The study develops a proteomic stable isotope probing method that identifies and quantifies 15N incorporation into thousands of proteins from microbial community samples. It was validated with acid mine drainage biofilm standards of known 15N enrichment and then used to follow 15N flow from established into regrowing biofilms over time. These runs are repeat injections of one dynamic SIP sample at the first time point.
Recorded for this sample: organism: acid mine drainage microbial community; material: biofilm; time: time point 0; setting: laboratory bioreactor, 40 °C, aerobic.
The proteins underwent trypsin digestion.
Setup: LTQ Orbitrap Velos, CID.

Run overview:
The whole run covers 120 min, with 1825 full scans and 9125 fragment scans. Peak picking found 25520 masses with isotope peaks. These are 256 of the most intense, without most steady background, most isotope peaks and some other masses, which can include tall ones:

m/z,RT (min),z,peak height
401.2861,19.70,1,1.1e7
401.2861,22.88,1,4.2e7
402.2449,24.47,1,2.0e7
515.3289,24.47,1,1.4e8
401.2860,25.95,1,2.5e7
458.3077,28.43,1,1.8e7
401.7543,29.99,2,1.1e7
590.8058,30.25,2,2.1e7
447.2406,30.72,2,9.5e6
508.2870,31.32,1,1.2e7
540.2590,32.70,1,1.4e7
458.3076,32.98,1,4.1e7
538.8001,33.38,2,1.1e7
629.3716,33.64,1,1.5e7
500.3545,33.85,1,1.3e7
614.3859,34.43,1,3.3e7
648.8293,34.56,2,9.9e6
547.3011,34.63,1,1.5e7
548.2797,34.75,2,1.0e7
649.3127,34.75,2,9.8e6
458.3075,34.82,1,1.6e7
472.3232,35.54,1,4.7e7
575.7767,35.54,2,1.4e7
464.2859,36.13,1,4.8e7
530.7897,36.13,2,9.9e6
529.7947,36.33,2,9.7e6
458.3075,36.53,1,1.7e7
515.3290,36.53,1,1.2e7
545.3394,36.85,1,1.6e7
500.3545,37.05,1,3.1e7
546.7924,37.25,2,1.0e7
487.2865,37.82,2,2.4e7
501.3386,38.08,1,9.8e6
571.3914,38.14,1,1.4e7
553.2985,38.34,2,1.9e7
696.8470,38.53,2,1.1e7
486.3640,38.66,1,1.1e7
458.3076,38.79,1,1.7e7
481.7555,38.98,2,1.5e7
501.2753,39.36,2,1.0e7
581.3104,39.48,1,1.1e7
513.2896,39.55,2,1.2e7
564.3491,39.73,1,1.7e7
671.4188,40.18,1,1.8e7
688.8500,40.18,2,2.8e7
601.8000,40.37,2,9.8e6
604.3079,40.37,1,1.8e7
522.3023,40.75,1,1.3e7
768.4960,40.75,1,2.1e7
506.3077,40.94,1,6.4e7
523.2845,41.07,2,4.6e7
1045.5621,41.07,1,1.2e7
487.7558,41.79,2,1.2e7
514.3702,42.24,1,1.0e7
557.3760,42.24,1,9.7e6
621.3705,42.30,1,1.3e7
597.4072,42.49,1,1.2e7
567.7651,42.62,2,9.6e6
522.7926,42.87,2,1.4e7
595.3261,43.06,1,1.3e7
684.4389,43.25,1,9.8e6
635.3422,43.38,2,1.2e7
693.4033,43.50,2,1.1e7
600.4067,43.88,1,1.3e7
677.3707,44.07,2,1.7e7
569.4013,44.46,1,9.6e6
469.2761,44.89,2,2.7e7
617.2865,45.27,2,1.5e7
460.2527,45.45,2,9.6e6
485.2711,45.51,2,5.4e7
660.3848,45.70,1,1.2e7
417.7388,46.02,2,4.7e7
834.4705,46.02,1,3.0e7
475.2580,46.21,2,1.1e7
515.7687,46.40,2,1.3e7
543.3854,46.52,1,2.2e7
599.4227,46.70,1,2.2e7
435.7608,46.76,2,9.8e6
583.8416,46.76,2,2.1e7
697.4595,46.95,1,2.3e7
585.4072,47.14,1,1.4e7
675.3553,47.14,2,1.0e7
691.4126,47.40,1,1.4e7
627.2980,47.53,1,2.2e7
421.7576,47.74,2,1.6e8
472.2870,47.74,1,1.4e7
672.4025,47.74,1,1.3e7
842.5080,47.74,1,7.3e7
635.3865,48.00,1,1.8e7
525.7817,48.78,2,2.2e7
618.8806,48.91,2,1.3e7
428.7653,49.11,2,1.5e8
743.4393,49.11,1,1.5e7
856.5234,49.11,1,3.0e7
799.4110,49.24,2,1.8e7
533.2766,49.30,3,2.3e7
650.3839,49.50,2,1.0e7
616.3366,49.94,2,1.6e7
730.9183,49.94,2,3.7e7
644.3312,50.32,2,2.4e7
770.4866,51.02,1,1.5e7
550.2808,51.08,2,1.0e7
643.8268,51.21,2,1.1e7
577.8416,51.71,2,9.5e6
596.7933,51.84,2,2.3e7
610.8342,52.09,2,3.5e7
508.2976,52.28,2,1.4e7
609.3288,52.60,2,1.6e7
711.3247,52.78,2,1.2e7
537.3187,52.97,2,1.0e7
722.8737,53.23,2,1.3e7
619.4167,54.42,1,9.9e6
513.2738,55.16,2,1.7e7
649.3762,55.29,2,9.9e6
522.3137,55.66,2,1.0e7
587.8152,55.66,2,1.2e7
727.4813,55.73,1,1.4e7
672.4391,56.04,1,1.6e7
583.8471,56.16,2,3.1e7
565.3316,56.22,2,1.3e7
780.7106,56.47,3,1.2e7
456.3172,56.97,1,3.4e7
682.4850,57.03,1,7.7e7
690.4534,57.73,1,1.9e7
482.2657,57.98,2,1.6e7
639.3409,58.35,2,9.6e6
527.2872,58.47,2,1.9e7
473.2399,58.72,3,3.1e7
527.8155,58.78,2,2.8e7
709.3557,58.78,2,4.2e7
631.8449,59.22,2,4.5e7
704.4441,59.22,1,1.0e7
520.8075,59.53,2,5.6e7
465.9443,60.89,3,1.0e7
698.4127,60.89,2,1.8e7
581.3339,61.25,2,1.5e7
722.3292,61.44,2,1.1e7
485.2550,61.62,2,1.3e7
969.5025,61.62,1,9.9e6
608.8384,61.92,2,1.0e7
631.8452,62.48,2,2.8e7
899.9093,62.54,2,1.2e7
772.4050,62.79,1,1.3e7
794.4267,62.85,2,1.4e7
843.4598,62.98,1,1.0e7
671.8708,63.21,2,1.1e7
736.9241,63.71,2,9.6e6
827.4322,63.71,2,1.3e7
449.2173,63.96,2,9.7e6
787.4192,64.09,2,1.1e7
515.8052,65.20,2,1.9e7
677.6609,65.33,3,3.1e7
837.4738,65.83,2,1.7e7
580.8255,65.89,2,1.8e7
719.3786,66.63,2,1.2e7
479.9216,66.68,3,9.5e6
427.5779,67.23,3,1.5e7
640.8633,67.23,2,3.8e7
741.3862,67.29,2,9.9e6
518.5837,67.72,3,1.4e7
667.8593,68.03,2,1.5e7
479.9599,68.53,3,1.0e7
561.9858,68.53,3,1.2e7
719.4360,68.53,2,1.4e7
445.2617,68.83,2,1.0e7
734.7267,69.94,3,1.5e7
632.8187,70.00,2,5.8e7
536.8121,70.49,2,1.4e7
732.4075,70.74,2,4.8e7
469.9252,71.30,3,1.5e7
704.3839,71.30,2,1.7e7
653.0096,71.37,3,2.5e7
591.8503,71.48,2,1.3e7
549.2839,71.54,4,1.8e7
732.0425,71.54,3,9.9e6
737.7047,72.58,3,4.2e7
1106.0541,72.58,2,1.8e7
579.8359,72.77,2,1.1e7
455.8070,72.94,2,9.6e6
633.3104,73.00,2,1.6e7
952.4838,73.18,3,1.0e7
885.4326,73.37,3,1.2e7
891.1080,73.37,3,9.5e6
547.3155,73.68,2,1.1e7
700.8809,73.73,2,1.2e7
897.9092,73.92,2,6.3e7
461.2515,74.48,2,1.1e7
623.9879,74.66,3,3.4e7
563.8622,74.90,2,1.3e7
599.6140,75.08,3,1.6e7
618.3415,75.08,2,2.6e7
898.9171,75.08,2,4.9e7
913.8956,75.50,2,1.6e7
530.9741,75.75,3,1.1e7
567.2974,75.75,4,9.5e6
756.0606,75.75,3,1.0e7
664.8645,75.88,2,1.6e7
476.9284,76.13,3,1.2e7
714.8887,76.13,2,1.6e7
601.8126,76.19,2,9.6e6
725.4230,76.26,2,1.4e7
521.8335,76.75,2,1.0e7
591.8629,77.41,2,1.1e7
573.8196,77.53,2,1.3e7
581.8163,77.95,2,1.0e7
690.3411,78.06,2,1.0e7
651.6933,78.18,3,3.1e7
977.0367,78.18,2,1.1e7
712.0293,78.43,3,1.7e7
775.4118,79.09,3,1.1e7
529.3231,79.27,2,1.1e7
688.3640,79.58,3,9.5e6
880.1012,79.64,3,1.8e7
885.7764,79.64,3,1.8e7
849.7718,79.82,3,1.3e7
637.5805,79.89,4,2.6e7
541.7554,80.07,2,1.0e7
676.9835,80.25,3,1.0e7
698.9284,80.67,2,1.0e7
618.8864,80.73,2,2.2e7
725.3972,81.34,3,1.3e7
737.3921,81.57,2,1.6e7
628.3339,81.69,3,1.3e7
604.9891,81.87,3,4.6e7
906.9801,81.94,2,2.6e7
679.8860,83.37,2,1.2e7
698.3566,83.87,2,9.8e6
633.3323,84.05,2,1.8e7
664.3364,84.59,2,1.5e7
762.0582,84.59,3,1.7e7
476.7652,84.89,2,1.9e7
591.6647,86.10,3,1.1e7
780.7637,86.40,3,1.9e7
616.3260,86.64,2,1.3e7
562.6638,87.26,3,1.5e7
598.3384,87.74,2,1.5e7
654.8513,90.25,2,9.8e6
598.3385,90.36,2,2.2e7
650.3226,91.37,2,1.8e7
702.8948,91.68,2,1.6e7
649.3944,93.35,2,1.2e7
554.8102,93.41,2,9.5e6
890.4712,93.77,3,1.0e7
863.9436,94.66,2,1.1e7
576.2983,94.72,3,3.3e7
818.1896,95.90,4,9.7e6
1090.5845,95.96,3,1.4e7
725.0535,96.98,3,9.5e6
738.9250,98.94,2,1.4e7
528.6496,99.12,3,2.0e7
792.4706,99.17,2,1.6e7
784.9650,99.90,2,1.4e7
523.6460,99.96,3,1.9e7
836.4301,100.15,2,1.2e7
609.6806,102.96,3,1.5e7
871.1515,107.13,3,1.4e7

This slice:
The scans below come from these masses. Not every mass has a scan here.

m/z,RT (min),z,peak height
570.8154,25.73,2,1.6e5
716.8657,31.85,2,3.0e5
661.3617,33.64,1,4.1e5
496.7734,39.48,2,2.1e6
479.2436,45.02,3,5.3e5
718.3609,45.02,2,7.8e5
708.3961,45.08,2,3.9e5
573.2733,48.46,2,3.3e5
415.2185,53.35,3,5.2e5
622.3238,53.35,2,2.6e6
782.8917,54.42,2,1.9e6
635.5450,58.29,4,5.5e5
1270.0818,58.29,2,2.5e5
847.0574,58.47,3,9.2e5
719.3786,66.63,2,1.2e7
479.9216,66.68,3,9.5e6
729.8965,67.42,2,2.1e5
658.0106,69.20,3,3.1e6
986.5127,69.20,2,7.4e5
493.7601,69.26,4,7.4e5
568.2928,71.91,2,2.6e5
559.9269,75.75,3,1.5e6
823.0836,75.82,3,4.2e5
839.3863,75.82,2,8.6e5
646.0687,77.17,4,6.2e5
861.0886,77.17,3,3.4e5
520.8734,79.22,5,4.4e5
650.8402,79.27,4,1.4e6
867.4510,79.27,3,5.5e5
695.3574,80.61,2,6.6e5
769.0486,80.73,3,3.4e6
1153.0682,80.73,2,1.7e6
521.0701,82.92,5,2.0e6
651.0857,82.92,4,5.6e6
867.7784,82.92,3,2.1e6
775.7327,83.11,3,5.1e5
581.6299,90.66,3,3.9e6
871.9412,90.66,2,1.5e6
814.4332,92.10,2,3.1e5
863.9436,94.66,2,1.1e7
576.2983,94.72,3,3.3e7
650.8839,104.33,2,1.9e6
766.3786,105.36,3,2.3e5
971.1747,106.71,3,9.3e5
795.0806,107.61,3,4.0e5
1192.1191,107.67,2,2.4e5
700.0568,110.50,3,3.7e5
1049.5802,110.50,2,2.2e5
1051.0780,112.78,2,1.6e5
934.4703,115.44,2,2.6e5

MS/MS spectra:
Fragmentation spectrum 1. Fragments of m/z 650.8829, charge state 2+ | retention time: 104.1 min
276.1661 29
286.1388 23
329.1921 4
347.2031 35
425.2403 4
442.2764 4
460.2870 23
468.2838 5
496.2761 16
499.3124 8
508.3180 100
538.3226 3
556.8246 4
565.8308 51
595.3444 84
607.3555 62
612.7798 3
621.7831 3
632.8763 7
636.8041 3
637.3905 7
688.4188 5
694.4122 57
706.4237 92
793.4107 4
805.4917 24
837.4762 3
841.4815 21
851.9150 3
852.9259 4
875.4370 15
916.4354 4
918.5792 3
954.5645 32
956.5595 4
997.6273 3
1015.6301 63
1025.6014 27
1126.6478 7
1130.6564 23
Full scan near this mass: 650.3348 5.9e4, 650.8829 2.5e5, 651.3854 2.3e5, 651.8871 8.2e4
Best match: GLDPLVVFLATR - 99%
Annotated peaks: y2 276.1661, y3 347.2031, y4 460.2870, y5 607.3555, y6 706.4237, y7 805.4917, y8 918.5792, y9 1015.6301, y9++ 508.3180, y10 1130.6564, y10++ 565.8308, b3 286.1388, b5 496.2761, b6 595.3444, b7 694.4122, b8 841.4815, b9 954.5645, b10 1025.6014, b11 1126.6478, y3-H2O 329.1921, y4-H2O 442.2764, y6-H2O 688.4188, y9-H2O 997.6273, y9-H2O++ 499.3124, y10-H2O++ 556.8246, a5 468.2838, DPLV internal 425.2403

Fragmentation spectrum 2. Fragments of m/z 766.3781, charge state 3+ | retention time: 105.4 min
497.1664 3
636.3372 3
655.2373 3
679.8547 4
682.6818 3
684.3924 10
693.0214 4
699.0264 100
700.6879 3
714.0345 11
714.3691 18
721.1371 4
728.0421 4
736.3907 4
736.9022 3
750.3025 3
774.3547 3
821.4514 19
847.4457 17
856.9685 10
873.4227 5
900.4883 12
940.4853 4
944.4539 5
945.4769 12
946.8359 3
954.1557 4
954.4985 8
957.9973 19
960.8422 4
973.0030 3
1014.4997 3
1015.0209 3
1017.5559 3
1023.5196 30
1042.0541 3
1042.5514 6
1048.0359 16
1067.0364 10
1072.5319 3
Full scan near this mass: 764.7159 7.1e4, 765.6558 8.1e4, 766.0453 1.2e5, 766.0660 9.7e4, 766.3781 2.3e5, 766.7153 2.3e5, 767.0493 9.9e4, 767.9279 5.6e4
Best match: YSMDSAIGLSTLLAVGEEHFR selected as M+1 - 99%
Annotated peaks: y6 774.3547, y7 873.4227, y8 944.4539, y11++ 636.3372, y12++ 679.8547, y13++ 736.3907, y15++ 821.4514, y16++ 856.9685, y17++ 900.4883, y18++ 957.9973, y19++ 1023.5196, y19+++ 682.6818, y20++ 1067.0364, b4 497.1664, b6 655.2373, y19-H2O++ 1014.4997, y19-NH3++ 1015.0209, b7-H2O 750.3025

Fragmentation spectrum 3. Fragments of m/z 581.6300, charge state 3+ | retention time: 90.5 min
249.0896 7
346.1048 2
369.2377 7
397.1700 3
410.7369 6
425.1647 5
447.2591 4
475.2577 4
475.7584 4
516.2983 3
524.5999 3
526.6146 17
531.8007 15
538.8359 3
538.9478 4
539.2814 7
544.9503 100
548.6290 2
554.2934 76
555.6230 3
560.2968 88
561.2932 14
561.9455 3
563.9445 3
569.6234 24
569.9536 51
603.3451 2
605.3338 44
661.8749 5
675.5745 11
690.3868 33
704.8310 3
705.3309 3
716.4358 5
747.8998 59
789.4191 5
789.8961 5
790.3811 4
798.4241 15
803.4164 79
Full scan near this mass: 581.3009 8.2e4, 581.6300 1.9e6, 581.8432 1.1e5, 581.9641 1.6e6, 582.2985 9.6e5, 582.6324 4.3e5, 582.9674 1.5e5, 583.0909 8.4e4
Best match: M[+15.9949]TDGLFLEAFREVAK - 99%
Annotated peaks: y7++ 410.7369, y8++ 475.2577, y9++ 531.8007, y10++ 605.3338, y11++ 661.8749, y12++ 690.3868, y13++ 747.8998, y14++ 798.4241, b2 249.0896, y14-H2O++ 789.4191, b3-H2O 346.1048, b12-H2O++ 704.8310, b14-NH3++ 790.3811, parent-CH4SO+++ 560.2968, y8++ isotope 475.7584, b12-H2O++ isotope 705.3309

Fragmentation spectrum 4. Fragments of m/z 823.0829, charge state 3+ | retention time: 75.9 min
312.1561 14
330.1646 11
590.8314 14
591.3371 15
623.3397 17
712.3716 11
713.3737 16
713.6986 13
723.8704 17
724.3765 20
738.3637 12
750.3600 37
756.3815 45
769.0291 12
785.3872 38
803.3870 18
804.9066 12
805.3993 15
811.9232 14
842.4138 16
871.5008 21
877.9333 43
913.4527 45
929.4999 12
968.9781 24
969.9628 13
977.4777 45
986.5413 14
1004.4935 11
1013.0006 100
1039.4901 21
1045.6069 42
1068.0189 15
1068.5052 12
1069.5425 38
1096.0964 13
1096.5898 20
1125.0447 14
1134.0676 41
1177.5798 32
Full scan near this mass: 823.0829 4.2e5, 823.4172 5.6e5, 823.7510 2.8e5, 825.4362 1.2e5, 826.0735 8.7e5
Best match: ISEIAQAAMEQDKSVKDFISEK - 99%
Annotated peaks: y5 623.3397, y6 738.3637, y10++ 590.8314, y12++ 712.3716, y14++ 842.4138, y15++ 877.9333, y16++ 913.4527, y17++ 977.4777, y18++ 1013.0006, y19++ 1069.5425, y20++ 1134.0676, y20+++ 756.3815, y21++ 1177.5798, y21+++ 785.3872, b3 330.1646, y18-NH3++ 1004.4935, b3-H2O 312.1561, y10++ isotope 591.3371

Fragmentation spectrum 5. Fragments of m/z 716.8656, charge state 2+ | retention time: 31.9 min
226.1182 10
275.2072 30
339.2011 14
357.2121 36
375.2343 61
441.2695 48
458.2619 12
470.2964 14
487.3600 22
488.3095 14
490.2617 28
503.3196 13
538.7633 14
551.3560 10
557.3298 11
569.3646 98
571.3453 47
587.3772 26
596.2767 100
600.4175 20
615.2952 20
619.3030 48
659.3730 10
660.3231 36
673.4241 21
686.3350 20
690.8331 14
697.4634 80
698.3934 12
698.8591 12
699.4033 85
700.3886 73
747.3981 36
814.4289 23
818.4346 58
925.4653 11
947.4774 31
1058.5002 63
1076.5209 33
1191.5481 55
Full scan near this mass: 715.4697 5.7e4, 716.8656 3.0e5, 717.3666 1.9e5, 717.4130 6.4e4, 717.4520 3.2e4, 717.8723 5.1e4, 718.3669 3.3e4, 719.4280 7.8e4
Best match: LKDEEAKEDISR - 99%
Annotated peaks: y3 375.2343, y4 490.2617, y5 619.3030, y6 747.3981, y7 818.4346, y8 947.4774, y9 1076.5209, y9++ 538.7633, y10 1191.5481, y10++ 596.2767, y11++ 660.3231, b3 357.2121, b5 615.2952, b6 686.3350, b7 814.4289, b9 1058.5002, b3-H2O 339.2011, b8-H2O 925.4653

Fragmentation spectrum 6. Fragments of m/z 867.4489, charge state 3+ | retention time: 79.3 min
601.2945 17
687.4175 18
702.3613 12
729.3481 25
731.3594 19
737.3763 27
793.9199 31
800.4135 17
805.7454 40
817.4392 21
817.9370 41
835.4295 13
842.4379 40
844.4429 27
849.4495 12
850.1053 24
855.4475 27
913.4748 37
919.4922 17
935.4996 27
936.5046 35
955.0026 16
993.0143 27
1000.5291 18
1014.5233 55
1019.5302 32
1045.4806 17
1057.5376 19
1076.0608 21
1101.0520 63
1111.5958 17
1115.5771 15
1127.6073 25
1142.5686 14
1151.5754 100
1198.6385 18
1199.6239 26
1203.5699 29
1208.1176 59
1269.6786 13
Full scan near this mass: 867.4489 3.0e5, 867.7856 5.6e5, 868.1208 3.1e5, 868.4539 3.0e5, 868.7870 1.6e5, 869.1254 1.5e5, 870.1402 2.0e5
Best match: GKLTSEDTEELKAALTALQTESHK - 99%
Annotated peaks: y5 601.2945, y6 729.3481, y7 842.4379, y8 913.4748, y9 1014.5233, y10 1127.6073, y11 1198.6385, y12 1269.6786, y17++ 935.4996, y18++ 993.0143, y19++ 1057.5376, y20++ 1101.0520, y21++ 1151.5754, y22++ 1208.1176, y22+++ 805.7454, b7 731.3594, b11 1203.5699, b14++ 737.3763, b15++ 793.9199, b16++ 844.4429, b18++ 936.5046, b19++ 1000.5291, b21++ 1115.5771, y21-H2O++ 1142.5686, b16-H2O++ 835.4295

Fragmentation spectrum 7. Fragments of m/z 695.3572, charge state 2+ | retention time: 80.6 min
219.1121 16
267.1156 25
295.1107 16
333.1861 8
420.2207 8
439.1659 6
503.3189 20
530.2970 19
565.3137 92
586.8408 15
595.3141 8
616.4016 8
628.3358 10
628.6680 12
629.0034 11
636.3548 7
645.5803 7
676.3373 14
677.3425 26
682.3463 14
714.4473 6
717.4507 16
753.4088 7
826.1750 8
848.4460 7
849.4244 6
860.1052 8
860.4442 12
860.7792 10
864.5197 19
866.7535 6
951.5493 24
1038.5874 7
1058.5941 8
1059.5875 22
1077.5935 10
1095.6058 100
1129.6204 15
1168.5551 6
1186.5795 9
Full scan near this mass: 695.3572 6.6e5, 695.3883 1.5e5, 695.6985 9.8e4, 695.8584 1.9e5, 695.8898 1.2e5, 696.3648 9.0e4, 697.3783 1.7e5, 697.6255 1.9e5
Best match: YMGSSFTLSLVGK - 99%
Annotated peaks: y5 503.3189, y6 616.4016, y7 717.4507, y8 864.5197, y9 951.5493, y10 1038.5874, y11 1095.6058, b2 295.1107, b4 439.1659, b11 1186.5795, y11-H2O 1077.5935, a2 267.1156

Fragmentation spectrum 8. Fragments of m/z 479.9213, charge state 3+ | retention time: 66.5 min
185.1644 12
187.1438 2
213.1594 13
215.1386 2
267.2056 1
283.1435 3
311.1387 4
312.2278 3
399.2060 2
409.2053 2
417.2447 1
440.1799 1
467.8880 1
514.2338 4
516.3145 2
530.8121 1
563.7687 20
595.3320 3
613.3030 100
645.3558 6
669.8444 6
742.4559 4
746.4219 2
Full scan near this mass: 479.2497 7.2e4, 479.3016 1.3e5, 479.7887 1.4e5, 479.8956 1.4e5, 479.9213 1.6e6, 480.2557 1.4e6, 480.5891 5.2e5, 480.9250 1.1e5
Best match: VLVVDDFSTMRR - 90%
Annotated peaks: y6++ 399.2060, y8++ 514.2338, y9++ 563.7687, y10++ 613.3030, y10+++ 409.2053, y11++ 669.8444, b2 213.1594, b3 312.2278, a2 185.1644

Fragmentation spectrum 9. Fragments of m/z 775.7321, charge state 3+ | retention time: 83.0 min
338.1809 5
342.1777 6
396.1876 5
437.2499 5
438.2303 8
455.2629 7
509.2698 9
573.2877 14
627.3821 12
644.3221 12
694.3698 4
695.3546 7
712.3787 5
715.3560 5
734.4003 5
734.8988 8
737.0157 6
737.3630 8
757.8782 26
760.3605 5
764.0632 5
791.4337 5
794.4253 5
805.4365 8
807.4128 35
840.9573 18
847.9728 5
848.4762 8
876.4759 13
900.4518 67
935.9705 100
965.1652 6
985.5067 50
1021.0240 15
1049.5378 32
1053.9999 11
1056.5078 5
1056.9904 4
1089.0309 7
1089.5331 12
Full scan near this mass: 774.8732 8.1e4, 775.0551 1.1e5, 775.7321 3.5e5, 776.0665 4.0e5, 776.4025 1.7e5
Best match: INGAVAWVPENSLLDNMEKPK - 90%
Annotated peaks: y13++ 757.8782, y14++ 807.4128, y15++ 900.4518, y16++ 935.9705, y17++ 985.5067, y18++ 1021.0240, y19++ 1049.5378, b5 455.2629, b7 712.3787, b4-H2O 338.1809, b5-H2O 437.2499, b5-NH3 438.2303, b6-NH3 509.2698, b7-H2O 694.3698, b7-NH3 695.3546, b8-NH3 794.4253, NGAV internal 342.1777

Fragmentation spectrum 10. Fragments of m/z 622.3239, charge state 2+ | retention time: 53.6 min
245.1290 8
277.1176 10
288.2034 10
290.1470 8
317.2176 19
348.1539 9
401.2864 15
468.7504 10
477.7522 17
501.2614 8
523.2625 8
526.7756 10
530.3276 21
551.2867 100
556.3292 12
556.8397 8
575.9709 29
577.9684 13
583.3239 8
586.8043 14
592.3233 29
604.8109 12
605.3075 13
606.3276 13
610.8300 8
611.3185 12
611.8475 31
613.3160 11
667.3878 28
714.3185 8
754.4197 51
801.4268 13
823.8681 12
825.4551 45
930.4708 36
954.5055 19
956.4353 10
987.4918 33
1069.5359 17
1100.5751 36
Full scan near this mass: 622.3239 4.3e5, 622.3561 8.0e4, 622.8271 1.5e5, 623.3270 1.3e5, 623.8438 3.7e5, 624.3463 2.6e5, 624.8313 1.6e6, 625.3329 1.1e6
Best match: AAFEASHELIR - 99%
Annotated peaks: y2 288.2034, y3 401.2864, y4 530.3276, y5 667.3878, y6 754.4197, y7 825.4551, y8 954.5055, y8++ 477.7522, y9++ 551.2867, y10++ 586.8043, b3 290.1470, b7 714.3185, b9 956.4353, b10 1069.5359, y8-H2O++ 468.7504, parent-H2O++ 613.3160, FE internal 277.1176, AFE internal 348.1539

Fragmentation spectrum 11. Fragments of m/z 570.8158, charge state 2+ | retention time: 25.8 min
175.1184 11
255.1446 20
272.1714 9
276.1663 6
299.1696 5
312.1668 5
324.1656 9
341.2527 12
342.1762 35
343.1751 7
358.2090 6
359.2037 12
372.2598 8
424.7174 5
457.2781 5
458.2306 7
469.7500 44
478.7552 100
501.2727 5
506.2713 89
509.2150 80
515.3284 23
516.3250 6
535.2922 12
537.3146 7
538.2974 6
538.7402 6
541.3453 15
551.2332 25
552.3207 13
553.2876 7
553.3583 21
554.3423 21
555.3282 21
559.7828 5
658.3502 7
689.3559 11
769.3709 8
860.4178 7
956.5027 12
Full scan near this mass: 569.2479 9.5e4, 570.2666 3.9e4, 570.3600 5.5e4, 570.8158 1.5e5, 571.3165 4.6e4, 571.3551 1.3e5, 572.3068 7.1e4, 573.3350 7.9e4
Best match: unknown

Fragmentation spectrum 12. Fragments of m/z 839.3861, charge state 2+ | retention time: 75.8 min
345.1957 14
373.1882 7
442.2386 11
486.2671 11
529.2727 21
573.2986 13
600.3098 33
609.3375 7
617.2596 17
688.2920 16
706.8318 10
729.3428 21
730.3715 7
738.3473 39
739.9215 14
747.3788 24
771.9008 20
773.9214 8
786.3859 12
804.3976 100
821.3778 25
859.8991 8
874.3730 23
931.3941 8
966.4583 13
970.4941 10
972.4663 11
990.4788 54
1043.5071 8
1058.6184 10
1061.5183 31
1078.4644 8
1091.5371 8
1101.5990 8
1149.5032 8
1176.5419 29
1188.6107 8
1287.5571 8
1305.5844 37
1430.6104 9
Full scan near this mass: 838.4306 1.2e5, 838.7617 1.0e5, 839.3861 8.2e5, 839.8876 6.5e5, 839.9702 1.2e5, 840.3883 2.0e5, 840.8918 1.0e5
Best match: MAGIEDAWGFASGHTK - 99%
Annotated peaks: y4 442.2386, y5 529.2727, y6 600.3098, y7 747.3788, y8 804.3976, y9 990.4788, y10 1061.5183, y11 1176.5419, y12 1305.5844, y14++ 738.3473, b4 373.1882, b6 617.2596, b7 688.2920, b8 874.3730, b9 931.3941, b10 1078.4644, b11 1149.5032, b14 1430.6104, y8-H2O 786.3859, y9-H2O 972.4663, y10-H2O 1043.5071, y14-H2O++ 729.3428, a4 345.1957

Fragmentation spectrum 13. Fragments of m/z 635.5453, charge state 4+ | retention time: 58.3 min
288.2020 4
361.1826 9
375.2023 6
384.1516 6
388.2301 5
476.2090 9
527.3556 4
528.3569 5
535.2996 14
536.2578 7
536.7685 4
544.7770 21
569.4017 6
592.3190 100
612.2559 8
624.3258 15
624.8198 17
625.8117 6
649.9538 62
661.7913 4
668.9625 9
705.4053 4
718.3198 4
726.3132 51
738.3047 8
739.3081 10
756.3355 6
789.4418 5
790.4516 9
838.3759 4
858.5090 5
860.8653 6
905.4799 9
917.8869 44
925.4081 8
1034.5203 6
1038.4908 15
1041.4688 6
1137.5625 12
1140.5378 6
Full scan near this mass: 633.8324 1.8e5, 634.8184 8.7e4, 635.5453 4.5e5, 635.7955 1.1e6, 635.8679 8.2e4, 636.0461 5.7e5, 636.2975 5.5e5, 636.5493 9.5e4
Best match: SIEEHHTAMQSAEPGDNIGFNVR - 90%
Annotated peaks: y3 388.2301, y4 535.2996, y5 592.3190, y6 705.4053, y10++ 544.7770, b12++ 661.7913, b13++ 726.3132, b16++ 860.8653, b17++ 917.8869, b17+++ 612.2559, b18+++ 649.9538, b19+++ 668.9625, PGDN internal 384.1516

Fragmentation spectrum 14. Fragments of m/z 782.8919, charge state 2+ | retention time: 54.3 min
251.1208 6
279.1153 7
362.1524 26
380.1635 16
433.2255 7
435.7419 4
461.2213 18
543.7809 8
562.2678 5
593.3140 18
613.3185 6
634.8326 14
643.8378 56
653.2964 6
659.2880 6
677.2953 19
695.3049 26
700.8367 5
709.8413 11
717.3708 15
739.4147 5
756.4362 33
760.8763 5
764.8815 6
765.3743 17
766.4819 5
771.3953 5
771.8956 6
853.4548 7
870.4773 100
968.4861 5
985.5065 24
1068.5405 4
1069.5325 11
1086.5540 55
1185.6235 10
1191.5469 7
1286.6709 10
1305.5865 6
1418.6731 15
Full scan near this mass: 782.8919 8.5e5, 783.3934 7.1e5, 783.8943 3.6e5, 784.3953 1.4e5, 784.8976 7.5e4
Best match: MFTVTDNPRENIK - 99%
Annotated peaks: y6 756.4362, y7 870.4773, y7++ 435.7419, y8 985.5065, y9 1086.5540, y9++ 543.7809, y10 1185.6235, y10++ 593.3140, y11 1286.6709, y11++ 643.8378, y12++ 717.3708, b2 279.1153, b3 380.1635, b6 695.3049, b10 1191.5469, b11 1305.5865, b11++ 653.2964, b12 1418.6731, b12++ 709.8413, y6-NH3 739.4147, y7-NH3 853.4548, y8-NH3 968.4861, y9-H2O 1068.5405, y9-NH3 1069.5325, y11-H2O++ 634.8326, b3-H2O 362.1524, b4-H2O 461.2213, b5-H2O 562.2678, b6-H2O 677.2953, b12-H2O++ 700.8367, a2 251.1208

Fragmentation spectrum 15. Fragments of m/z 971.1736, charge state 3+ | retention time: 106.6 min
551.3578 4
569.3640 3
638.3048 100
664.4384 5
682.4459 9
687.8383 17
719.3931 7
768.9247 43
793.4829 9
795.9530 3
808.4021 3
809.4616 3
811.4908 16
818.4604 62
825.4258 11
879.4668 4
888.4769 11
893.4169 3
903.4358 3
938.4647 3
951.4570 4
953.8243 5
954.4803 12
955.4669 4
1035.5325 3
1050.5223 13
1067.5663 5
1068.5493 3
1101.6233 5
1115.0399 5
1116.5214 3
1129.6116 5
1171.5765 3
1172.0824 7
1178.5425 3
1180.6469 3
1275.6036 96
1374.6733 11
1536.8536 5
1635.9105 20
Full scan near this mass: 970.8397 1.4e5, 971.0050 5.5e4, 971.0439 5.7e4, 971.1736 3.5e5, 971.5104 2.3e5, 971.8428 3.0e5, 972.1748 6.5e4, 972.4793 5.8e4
Best match: unidentified

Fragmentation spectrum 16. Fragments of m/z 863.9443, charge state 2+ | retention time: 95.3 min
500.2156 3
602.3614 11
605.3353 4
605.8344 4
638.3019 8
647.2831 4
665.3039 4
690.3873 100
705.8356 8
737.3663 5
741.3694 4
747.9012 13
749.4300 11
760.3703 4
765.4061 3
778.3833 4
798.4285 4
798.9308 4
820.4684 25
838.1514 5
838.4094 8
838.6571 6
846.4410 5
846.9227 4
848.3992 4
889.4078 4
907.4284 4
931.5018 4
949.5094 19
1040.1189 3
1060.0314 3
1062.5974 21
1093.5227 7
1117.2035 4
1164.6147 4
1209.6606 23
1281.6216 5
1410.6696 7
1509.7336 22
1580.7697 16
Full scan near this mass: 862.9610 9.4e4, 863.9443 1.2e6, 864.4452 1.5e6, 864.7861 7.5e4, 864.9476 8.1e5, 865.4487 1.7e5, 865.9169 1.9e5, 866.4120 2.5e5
Relative to scan 3, the neutral mass is about 15.99 Da lighter. Recurring here: scan 3's y10++, y12++, y13++ and y14++.
Best match: MTDGLFLEAFREVAK - 99%
Annotated peaks: y5 602.3614, y6 749.4300, y7 820.4684, y8 949.5094, y9 1062.5974, y10 1209.6606, y10++ 605.3353, y12++ 690.3873, y13++ 747.9012, y14++ 798.4285, b6 665.3039, b7 778.3833, b8 907.4284, b11 1281.6216, b12 1410.6696, b12++ 705.8356, b13 1509.7336, b14 1580.7697, y8-H2O 931.5018, b5-H2O 500.2156, b6-H2O 647.2831, b7-H2O 760.3703, b8-H2O 889.4078, y10++ isotope 605.8344, y14++ isotope 798.9308

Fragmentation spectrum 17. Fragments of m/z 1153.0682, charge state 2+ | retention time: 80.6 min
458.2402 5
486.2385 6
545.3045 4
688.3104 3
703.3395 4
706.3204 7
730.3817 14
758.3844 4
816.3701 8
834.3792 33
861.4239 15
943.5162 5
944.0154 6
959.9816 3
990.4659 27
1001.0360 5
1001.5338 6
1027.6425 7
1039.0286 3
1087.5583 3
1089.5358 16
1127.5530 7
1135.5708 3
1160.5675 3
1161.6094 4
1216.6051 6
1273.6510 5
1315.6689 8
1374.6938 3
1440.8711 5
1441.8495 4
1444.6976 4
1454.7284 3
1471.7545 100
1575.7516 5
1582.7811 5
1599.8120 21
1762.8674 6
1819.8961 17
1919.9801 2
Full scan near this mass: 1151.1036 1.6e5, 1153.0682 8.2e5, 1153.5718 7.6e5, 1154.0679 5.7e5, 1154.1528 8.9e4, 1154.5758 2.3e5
Best match: MPSAVGYQPTLAVEMGQLQER - 99%
Annotated peaks: y4 545.3045, y6 730.3817, y7 861.4239, y8 990.4659, y9 1089.5358, y10 1160.5675, y11 1273.6510, y12 1374.6938, y13 1471.7545, y14 1599.8120, y15 1762.8674, y16 1819.8961, y17++ 959.9816, y19++ 1039.0286, y20++ 1087.5583, b5 486.2385, b7 706.3204, b8 834.3792, b12 1216.6051, b13 1315.6689, b14 1444.6976, b15 1575.7516, y13-NH3 1454.7284, y14-NH3 1582.7811, b7-H2O 688.3104, b8-H2O 816.3701, b11-H2O 1127.5530, a5 458.2402

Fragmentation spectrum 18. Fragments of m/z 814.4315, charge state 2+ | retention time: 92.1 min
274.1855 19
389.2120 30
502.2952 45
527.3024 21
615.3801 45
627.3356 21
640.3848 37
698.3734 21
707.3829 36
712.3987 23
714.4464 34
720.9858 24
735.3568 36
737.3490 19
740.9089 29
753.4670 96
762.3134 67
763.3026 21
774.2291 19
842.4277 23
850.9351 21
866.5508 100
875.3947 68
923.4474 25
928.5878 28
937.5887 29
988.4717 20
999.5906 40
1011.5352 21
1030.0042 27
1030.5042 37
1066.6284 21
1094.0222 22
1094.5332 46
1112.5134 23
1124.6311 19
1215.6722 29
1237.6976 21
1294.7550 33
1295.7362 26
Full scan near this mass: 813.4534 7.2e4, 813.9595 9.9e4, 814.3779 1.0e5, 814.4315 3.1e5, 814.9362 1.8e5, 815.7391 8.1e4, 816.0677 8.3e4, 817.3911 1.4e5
Best match: MGKPILIIAEEVEGE - 99%
Annotated peaks: y7 762.3134, y8 875.3947, y9 988.4717, b5 527.3024, b6 640.3848, b7 753.4670, b8 866.5508, b9 937.5887, b10 1066.6284, b12 1294.7550, b13++ 712.3987, b14++ 740.9089

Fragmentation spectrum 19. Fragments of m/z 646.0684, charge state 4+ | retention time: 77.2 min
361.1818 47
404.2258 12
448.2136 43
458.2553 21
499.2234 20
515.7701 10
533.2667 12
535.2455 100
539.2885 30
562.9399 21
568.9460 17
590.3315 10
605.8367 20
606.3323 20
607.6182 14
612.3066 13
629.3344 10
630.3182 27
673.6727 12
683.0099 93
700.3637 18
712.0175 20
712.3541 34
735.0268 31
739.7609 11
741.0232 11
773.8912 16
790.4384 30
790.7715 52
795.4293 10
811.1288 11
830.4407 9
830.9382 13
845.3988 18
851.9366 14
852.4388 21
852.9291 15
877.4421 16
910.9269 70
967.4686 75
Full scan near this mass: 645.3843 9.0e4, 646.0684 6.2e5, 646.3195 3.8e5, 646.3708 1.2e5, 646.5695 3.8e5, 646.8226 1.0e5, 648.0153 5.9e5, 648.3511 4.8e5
Best match: LAHEITPDPSDRELDMLLSSGER - 90%
Annotated peaks: y3 361.1818, y4 448.2136, y5 535.2455, y15+++ 568.9460, b8 877.4421, b15++ 845.3988, b16++ 910.9269, b16+++ 607.6182, b17++ 967.4686, b18+++ 683.0099, b19+++ 712.0175, b20+++ 741.0232, y6-H2O 630.3182, b19+++ isotope 712.3541

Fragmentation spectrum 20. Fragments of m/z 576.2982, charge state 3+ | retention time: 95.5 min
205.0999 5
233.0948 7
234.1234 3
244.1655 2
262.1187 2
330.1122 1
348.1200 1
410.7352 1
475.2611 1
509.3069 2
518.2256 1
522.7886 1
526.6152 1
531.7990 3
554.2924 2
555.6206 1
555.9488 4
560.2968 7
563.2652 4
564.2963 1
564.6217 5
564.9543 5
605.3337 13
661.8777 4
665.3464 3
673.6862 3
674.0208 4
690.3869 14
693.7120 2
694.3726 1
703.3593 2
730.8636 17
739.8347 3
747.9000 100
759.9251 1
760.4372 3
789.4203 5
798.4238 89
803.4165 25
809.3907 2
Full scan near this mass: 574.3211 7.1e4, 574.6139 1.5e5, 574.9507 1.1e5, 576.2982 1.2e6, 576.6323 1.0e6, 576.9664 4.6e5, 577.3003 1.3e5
The same neutral mass as scan 16, at another charge and at about the same time. Shared peaks include that scan's y10++, y12++, y13++ and y14++.
Best match: MTDGLFLEAFREVAK - 99%
Annotated peaks: y7++ 410.7352, y8++ 475.2611, y9++ 531.7990, y10++ 605.3337, y11++ 661.8777, y12++ 690.3869, y13++ 747.9000, y14++ 798.4238, b2 233.0948, b3 348.1200, b5 518.2256, y9-H2O++ 522.7886, y14-H2O++ 789.4203, b3-H2O 330.1122, a2 205.0999

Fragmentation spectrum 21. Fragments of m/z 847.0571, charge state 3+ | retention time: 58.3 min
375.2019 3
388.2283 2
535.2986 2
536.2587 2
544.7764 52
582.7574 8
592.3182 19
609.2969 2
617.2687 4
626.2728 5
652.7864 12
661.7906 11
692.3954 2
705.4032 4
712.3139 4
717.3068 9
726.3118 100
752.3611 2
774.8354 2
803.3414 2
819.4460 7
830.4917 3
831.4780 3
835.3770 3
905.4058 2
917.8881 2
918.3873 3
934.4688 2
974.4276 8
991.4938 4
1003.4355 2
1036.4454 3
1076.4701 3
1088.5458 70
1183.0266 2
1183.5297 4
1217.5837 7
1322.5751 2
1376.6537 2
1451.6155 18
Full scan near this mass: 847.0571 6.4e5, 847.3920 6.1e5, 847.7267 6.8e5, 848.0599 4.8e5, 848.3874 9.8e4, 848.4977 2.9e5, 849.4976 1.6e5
Same neutral mass as scan 13, in a different charge state and at about the same time. Recurring here: that scan's b12++, b13++, b17++, y3, y4, y5, y6 and y10++.
Best match: SIEEHHTAMQSAEPGDNIGFNVR - 99%
Annotated peaks: y3 388.2283, y4 535.2986, y5 592.3182, y6 705.4032, y7 819.4460, y8 934.4688, y9 991.4938, y10 1088.5458, y10++ 544.7764, y11 1217.5837, y11++ 609.2969, y14++ 752.3611, b8 905.4058, b9 1036.4454, b10++ 582.7574, b11++ 626.2728, b12 1322.5751, b12++ 661.7906, b13 1451.6155, b13++ 726.3118, b14++ 774.8354, b15++ 803.3414, b17++ 917.8881, b18++ 974.4276, b20++ 1076.4701, b22++ 1183.0266, y10-NH3++ 536.2587, b11-H2O++ 617.2687, b12-H2O++ 652.7864, b13-H2O++ 717.3068, b17++ isotope 918.3873, b22++ isotope 1183.5297

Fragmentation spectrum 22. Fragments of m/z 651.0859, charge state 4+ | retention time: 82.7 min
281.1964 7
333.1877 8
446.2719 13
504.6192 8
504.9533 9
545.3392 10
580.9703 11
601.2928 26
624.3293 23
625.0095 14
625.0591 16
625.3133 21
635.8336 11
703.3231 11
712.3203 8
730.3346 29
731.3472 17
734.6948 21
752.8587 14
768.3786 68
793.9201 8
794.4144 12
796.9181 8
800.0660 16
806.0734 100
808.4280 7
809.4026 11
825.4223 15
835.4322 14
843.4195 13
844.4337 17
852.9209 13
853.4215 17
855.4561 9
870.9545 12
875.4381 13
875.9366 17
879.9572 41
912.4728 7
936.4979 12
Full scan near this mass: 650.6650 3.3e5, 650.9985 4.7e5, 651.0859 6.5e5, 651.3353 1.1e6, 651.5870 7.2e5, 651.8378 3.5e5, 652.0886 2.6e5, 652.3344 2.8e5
Against scan 6, this peptide measures about 0.99 Da heavier. Shared peaks include scan 6's b15++, b16++, b18++ and y5. Moved by the same mass, divided by the ion's charge: that scan's y6 to 730.3346, y7 to 843.4195, y22+++ to 806.0734.
Best match: GKLTSEDTEELKAALTALQ[+0.9840]TESHK - 90%
Annotated peaks: y5 601.2928, y6 730.3346, y7 843.4195, y12++ 635.8336, y14+++ 504.6192, y17+++ 624.3293, y20+++ 734.6948, y21+++ 768.3786, y22+++ 806.0734, b15++ 793.9201, b16++ 844.4337, b17++ 879.9572, b18++ 936.4979, y6-H2O 712.3203, b3-H2O 281.1964, b16-H2O++ 835.4322, b17-H2O++ 870.9545, y14+++ isotope 504.9533

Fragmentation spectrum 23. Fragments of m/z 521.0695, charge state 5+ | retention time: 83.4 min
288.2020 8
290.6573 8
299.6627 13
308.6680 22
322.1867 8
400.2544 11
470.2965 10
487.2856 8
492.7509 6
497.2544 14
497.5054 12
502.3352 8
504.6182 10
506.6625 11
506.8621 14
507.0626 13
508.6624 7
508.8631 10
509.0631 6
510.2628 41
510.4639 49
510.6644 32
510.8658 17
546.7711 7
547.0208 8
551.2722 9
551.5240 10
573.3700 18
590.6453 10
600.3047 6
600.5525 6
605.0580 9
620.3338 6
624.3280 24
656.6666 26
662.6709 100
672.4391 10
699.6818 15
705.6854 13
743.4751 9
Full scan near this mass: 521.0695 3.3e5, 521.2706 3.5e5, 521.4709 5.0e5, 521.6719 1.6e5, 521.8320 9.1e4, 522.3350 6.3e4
Best match: no peptide assigned

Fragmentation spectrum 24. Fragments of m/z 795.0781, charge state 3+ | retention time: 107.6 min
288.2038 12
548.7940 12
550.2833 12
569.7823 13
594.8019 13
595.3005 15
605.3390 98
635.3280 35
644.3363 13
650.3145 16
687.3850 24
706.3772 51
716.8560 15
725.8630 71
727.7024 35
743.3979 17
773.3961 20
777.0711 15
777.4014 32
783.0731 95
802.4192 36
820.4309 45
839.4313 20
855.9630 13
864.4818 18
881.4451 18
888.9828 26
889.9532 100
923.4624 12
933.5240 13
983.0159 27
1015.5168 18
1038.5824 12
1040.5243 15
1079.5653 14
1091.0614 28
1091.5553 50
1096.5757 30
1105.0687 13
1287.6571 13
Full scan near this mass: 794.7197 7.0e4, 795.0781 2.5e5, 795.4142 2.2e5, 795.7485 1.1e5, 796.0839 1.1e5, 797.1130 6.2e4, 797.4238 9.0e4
Best match: IATDGMGNLITSIYLNTPGYLR - 90%
Annotated peaks: y2 288.2038, y5 605.3390, y6 706.3772, y7 820.4309, y8 933.5240, y9 1096.5757, y9++ 548.7940, b13 1287.6571, y7-H2O 802.4192, y9-NH3 1079.5653, y16-H2O++ 888.9828, y18-H2O++ 983.0159, y19-H2O++ 1040.5243, y20-H2O++ 1091.0614, y20-NH3++ 1091.5553

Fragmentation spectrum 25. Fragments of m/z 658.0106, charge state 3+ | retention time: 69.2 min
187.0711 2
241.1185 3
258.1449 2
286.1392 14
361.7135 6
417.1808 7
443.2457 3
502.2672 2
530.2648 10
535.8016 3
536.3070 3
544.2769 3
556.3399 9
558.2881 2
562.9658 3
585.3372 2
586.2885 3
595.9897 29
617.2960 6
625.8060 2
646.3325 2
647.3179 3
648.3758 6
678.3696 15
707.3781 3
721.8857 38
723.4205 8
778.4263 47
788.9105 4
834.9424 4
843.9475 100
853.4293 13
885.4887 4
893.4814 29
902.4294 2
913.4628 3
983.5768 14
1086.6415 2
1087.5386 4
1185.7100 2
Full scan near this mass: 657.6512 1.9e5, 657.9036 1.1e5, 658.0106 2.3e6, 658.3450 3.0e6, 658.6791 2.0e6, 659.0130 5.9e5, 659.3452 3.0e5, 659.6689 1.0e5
Best match: DAVMLSGEVGKYPIDLHK - 99%
Annotated peaks: y6++ 361.7135, y7 885.4887, y7++ 443.2457, y9++ 535.8016, y10++ 585.3372, y12++ 678.3696, y13++ 721.8857, y14++ 778.4263, y15++ 843.9475, y15+++ 562.9658, y16++ 893.4814, y16+++ 595.9897, b2 187.0711, b3 286.1392, b4 417.1808, b5 530.2648, b6 617.2960, b9 902.4294, b11 1087.5386, b11++ 544.2769, b12++ 625.8060, b17++ 913.4628, y15-H2O++ 834.9424, a3 258.1449, a5 502.2672, y9++ isotope 536.3070

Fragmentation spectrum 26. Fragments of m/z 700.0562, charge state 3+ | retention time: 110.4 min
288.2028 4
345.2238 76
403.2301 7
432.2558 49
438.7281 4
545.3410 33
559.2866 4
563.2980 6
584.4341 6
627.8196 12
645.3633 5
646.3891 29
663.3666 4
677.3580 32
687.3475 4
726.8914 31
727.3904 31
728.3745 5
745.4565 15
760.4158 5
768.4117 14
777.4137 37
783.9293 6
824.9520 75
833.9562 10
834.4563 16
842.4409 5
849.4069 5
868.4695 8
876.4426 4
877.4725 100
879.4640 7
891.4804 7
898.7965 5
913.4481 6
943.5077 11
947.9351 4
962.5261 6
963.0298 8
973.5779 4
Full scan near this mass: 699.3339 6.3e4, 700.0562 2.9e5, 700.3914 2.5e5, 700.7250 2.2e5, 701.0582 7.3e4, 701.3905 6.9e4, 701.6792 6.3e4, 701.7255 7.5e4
Best match: VLGGMTPEQVIEVVTISGLR - 99%
Annotated peaks: y2 288.2028, y3 345.2238, y4 432.2558, y5 545.3410, y6 646.3891, y7 745.4565, y9 973.5779, y18++ 943.5077, b6 559.2866, b9 913.4481, y16-H2O++ 877.4725

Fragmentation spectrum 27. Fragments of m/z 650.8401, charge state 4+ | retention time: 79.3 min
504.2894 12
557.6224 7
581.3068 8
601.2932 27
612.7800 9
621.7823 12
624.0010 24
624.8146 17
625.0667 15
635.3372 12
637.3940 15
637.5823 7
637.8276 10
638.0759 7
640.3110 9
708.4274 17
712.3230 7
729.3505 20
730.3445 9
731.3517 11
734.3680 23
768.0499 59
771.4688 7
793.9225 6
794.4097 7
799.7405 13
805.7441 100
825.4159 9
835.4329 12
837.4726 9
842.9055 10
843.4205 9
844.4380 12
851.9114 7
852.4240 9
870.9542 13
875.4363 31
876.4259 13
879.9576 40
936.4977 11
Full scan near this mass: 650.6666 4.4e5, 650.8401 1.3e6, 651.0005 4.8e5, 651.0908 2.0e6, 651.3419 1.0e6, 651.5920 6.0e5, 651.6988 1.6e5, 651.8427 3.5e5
The same neutral mass as scan 6, in a different charge state and at about the same time. Recurring here: that scan's b7, b15++, b16++, b18++, y5, y6 and y22+++.
Best match: GKLTSEDTEELKAALTALQTESHK - 90%
Annotated peaks: y5 601.2932, y6 729.3505, y12++ 635.3372, y14+++ 504.2894, y17+++ 624.0010, y20+++ 734.3680, y21+++ 768.0499, y22+++ 805.7441, b7 731.3517, b15++ 793.9225, b16++ 844.4380, b17++ 879.9576, b18++ 936.4977, y6-NH3 712.3230, b16-H2O++ 835.4329, b17-H2O++ 870.9542

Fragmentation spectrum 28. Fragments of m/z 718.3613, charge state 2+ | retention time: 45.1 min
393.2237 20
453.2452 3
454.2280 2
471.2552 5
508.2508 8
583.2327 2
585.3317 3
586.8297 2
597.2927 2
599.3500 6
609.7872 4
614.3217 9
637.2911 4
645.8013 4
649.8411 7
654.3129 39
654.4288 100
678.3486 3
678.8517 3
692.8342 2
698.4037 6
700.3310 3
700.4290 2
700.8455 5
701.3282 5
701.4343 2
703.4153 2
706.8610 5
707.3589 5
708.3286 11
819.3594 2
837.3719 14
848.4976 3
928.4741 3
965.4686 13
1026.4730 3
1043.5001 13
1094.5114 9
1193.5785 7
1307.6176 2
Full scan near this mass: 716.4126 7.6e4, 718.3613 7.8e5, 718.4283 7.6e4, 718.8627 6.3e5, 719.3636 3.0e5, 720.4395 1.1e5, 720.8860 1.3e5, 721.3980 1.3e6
Best match: KNVEKEAEDFAR - 99%
Annotated peaks: y3 393.2237, y4 508.2508, y5 637.2911, y6 708.3286, y7 837.3719, y8 965.4686, y9 1094.5114, y10 1193.5785, y10++ 597.2927, y11 1307.6176, y11++ 654.3129, b4 471.2552, b5 599.3500, b8 928.4741, b9 1043.5001, y7-H2O 819.3594, y11-NH3++ 645.8013, b4-H2O 453.2452, b4-NH3 454.2280, b9-NH3 1026.4730

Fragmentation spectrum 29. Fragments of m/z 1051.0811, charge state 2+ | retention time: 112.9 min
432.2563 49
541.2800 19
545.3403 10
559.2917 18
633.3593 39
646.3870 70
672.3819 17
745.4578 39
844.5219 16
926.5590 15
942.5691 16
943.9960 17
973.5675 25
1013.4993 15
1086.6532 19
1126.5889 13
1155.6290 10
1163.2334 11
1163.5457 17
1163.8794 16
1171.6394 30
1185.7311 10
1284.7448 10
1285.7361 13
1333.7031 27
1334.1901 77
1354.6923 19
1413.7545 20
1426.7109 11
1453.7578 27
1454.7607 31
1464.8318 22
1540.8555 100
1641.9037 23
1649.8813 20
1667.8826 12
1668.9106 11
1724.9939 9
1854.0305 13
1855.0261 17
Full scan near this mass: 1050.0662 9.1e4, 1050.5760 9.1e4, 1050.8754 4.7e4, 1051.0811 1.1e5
Best match: VLGGMTPEQ[+0.9840]VIEVVTISGLR selected as M+2 - 90%
Annotated peaks: y4 432.2563, y5 545.3403, y6 646.3870, y7 745.4578, y8 844.5219, y9 973.5675, y10 1086.6532, y11 1185.7311, y14 1540.8555, y15 1641.9037, y18++ 943.9960, b6 559.2917, b10 1013.4993, b11 1126.5889, b13 1354.6923, b14 1453.7578, b16 1667.8826, b6-H2O 541.2800, b16-H2O 1649.8813, b14 isotope 1454.7607

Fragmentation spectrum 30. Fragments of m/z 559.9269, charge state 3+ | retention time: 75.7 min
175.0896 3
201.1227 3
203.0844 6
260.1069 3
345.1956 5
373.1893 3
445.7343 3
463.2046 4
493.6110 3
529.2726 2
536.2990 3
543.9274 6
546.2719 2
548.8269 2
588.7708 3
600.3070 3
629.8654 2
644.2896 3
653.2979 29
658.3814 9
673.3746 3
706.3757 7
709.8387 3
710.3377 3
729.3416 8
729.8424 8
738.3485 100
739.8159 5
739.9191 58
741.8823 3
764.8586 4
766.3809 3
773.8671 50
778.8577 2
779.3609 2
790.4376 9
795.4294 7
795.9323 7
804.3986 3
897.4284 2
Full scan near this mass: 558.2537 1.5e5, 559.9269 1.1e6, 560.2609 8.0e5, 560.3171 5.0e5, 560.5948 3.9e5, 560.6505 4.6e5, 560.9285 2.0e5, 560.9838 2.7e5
Same neutral mass as scan 12, in a different charge state and at about the same time. Recurring here: scan 12's b4, y5, y6, y8 and y14++.
Best match: MAGIEDAWGFASGHTK - 99%
Annotated peaks: y5 529.2726, y6 600.3070, y8 804.3986, y11++ 588.7708, y12++ 653.2979, y13++ 709.8387, y14++ 738.3485, y15++ 773.8671, b2 203.0844, b3 260.1069, b4 373.1893, y12-H2O++ 644.2896, y14-H2O++ 729.3416, y14-NH3++ 729.8424, y15-H2O++ 764.8586, a2 175.0896, a4 345.1956, y13++ isotope 710.3377

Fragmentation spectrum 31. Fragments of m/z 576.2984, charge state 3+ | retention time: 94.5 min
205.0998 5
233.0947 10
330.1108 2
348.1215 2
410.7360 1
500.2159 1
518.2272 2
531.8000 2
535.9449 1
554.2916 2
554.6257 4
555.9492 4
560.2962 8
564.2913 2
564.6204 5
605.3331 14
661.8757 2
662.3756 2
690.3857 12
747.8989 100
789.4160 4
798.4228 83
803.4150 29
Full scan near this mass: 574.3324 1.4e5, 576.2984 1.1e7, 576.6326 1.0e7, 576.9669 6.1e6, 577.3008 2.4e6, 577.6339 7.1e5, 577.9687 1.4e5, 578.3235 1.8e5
Same precursor as scan 20. Shared peaks include scan 20's b5, y7++, y9++, y10++, y11++, y12++, y13++ and y14++.
Best match: MTDGLFLEAFREVAK - 99%
Annotated peaks: y7++ 410.7360, y9++ 531.8000, y10++ 605.3331, y11++ 661.8757, y12++ 690.3857, y13++ 747.8989, y14++ 798.4228, b2 233.0947, b3 348.1215, b5 518.2272, y14-H2O++ 789.4160, b3-H2O 330.1108, b5-H2O 500.2159, a2 205.0998, y11++ isotope 662.3756

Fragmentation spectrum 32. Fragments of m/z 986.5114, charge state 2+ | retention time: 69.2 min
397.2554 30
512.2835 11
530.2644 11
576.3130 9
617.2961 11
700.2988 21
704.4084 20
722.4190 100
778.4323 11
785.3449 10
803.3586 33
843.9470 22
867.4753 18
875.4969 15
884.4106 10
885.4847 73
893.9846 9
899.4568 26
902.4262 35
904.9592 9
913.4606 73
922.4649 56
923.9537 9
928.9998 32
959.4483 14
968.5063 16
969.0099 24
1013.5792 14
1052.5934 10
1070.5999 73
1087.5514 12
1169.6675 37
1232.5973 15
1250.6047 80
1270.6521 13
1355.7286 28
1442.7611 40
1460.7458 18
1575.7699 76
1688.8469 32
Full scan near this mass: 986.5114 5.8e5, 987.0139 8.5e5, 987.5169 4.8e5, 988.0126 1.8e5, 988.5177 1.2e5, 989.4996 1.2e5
The same neutral mass as scan 25, in a different charge state and at about the same time. The peaks in common include that scan's b5, b6, b9, b11, b17++, y7, y14++ and y15++.
Best match: DAVMLSGEVGKYPIDLHK - 99%
Annotated peaks: y3 397.2554, y4 512.2835, y6 722.4190, y7 885.4847, y8 1013.5792, y9 1070.5999, y10 1169.6675, y12 1355.7286, y13 1442.7611, y14++ 778.4323, y15++ 843.9470, y17++ 928.9998, b5 530.2644, b6 617.2961, b8 803.3586, b9 902.4262, b10 959.4483, b11 1087.5514, b12 1250.6047, b14 1460.7458, b15 1575.7699, b16 1688.8469, b17++ 913.4606, y6-H2O 704.4084, y7-H2O 867.4753, y9-H2O 1052.5934, b8-H2O 785.3449, b9-H2O 884.4106, b12-H2O 1232.5973, PIDLH internal 576.3130

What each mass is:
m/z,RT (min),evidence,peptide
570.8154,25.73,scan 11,unassigned
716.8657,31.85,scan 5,LKDEEAKEDISR
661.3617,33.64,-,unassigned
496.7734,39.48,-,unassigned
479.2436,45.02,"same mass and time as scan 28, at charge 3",KNVEKEAEDFAR
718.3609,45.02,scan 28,KNVEKEAEDFAR
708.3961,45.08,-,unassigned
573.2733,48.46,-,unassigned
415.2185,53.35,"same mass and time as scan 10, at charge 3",AAFEASHELIR
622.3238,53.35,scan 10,AAFEASHELIR
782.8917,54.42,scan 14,MFTVTDNPRENIK
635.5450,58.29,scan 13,SIEEHHTAMQSAEPGDNIGFNVR
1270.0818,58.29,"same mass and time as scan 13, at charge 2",SIEEHHTAMQSAEPGDNIGFNVR
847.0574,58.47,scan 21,SIEEHHTAMQSAEPGDNIGFNVR
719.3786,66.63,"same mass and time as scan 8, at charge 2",VLVVDDFSTMRR
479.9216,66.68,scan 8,VLVVDDFSTMRR
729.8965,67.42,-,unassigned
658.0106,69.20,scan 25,DAVMLSGEVGKYPIDLHK
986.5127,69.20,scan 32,DAVMLSGEVGKYPIDLHK
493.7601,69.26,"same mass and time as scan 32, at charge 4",DAVMLSGEVGKYPIDLHK
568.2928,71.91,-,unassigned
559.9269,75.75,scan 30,MAGIEDAWGFASGHTK
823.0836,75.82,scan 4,ISEIAQAAMEQDKSVKDFISEK
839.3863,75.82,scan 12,MAGIEDAWGFASGHTK
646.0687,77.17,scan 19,LAHEITPDPSDRELDMLLSSGER
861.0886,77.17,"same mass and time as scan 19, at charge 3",LAHEITPDPSDRELDMLLSSGER
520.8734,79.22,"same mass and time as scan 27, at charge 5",GKLTSEDTEELKAALTALQTESHK
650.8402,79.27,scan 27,GKLTSEDTEELKAALTALQTESHK
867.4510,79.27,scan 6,GKLTSEDTEELKAALTALQTESHK
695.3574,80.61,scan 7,YMGSSFTLSLVGK
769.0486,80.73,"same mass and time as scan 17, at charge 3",MPSAVGYQPTLAVEMGQLQER
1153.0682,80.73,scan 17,MPSAVGYQPTLAVEMGQLQER
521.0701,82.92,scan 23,unassigned
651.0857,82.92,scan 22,GKLTSEDTEELKAALTALQ[+0.9840]TESHK
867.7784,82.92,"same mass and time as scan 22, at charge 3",GKLTSEDTEELKAALTALQ[+0.9840]TESHK
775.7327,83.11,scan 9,INGAVAWVPENSLLDNMEKPK
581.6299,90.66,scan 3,M[+15.9949]TDGLFLEAFREVAK
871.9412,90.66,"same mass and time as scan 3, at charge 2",M[+15.9949]TDGLFLEAFREVAK
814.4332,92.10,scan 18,MGKPILIIAEEVEGE
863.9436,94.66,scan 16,MTDGLFLEAFREVAK
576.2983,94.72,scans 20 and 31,MTDGLFLEAFREVAK
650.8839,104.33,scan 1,GLDPLVVFLATR
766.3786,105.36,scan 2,YSMDSAIGLSTLLAVGEEHFR selected as M+1
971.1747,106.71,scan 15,unassigned
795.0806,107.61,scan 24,IATDGMGNLITSIYLNTPGYLR
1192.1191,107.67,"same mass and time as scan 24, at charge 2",IATDGMGNLITSIYLNTPGYLR
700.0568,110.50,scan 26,VLGGMTPEQVIEVVTISGLR
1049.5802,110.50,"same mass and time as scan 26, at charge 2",VLGGMTPEQVIEVVTISGLR
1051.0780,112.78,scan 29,VLGGMTPEQ[+0.9840]VIEVVTISGLR selected as M+2
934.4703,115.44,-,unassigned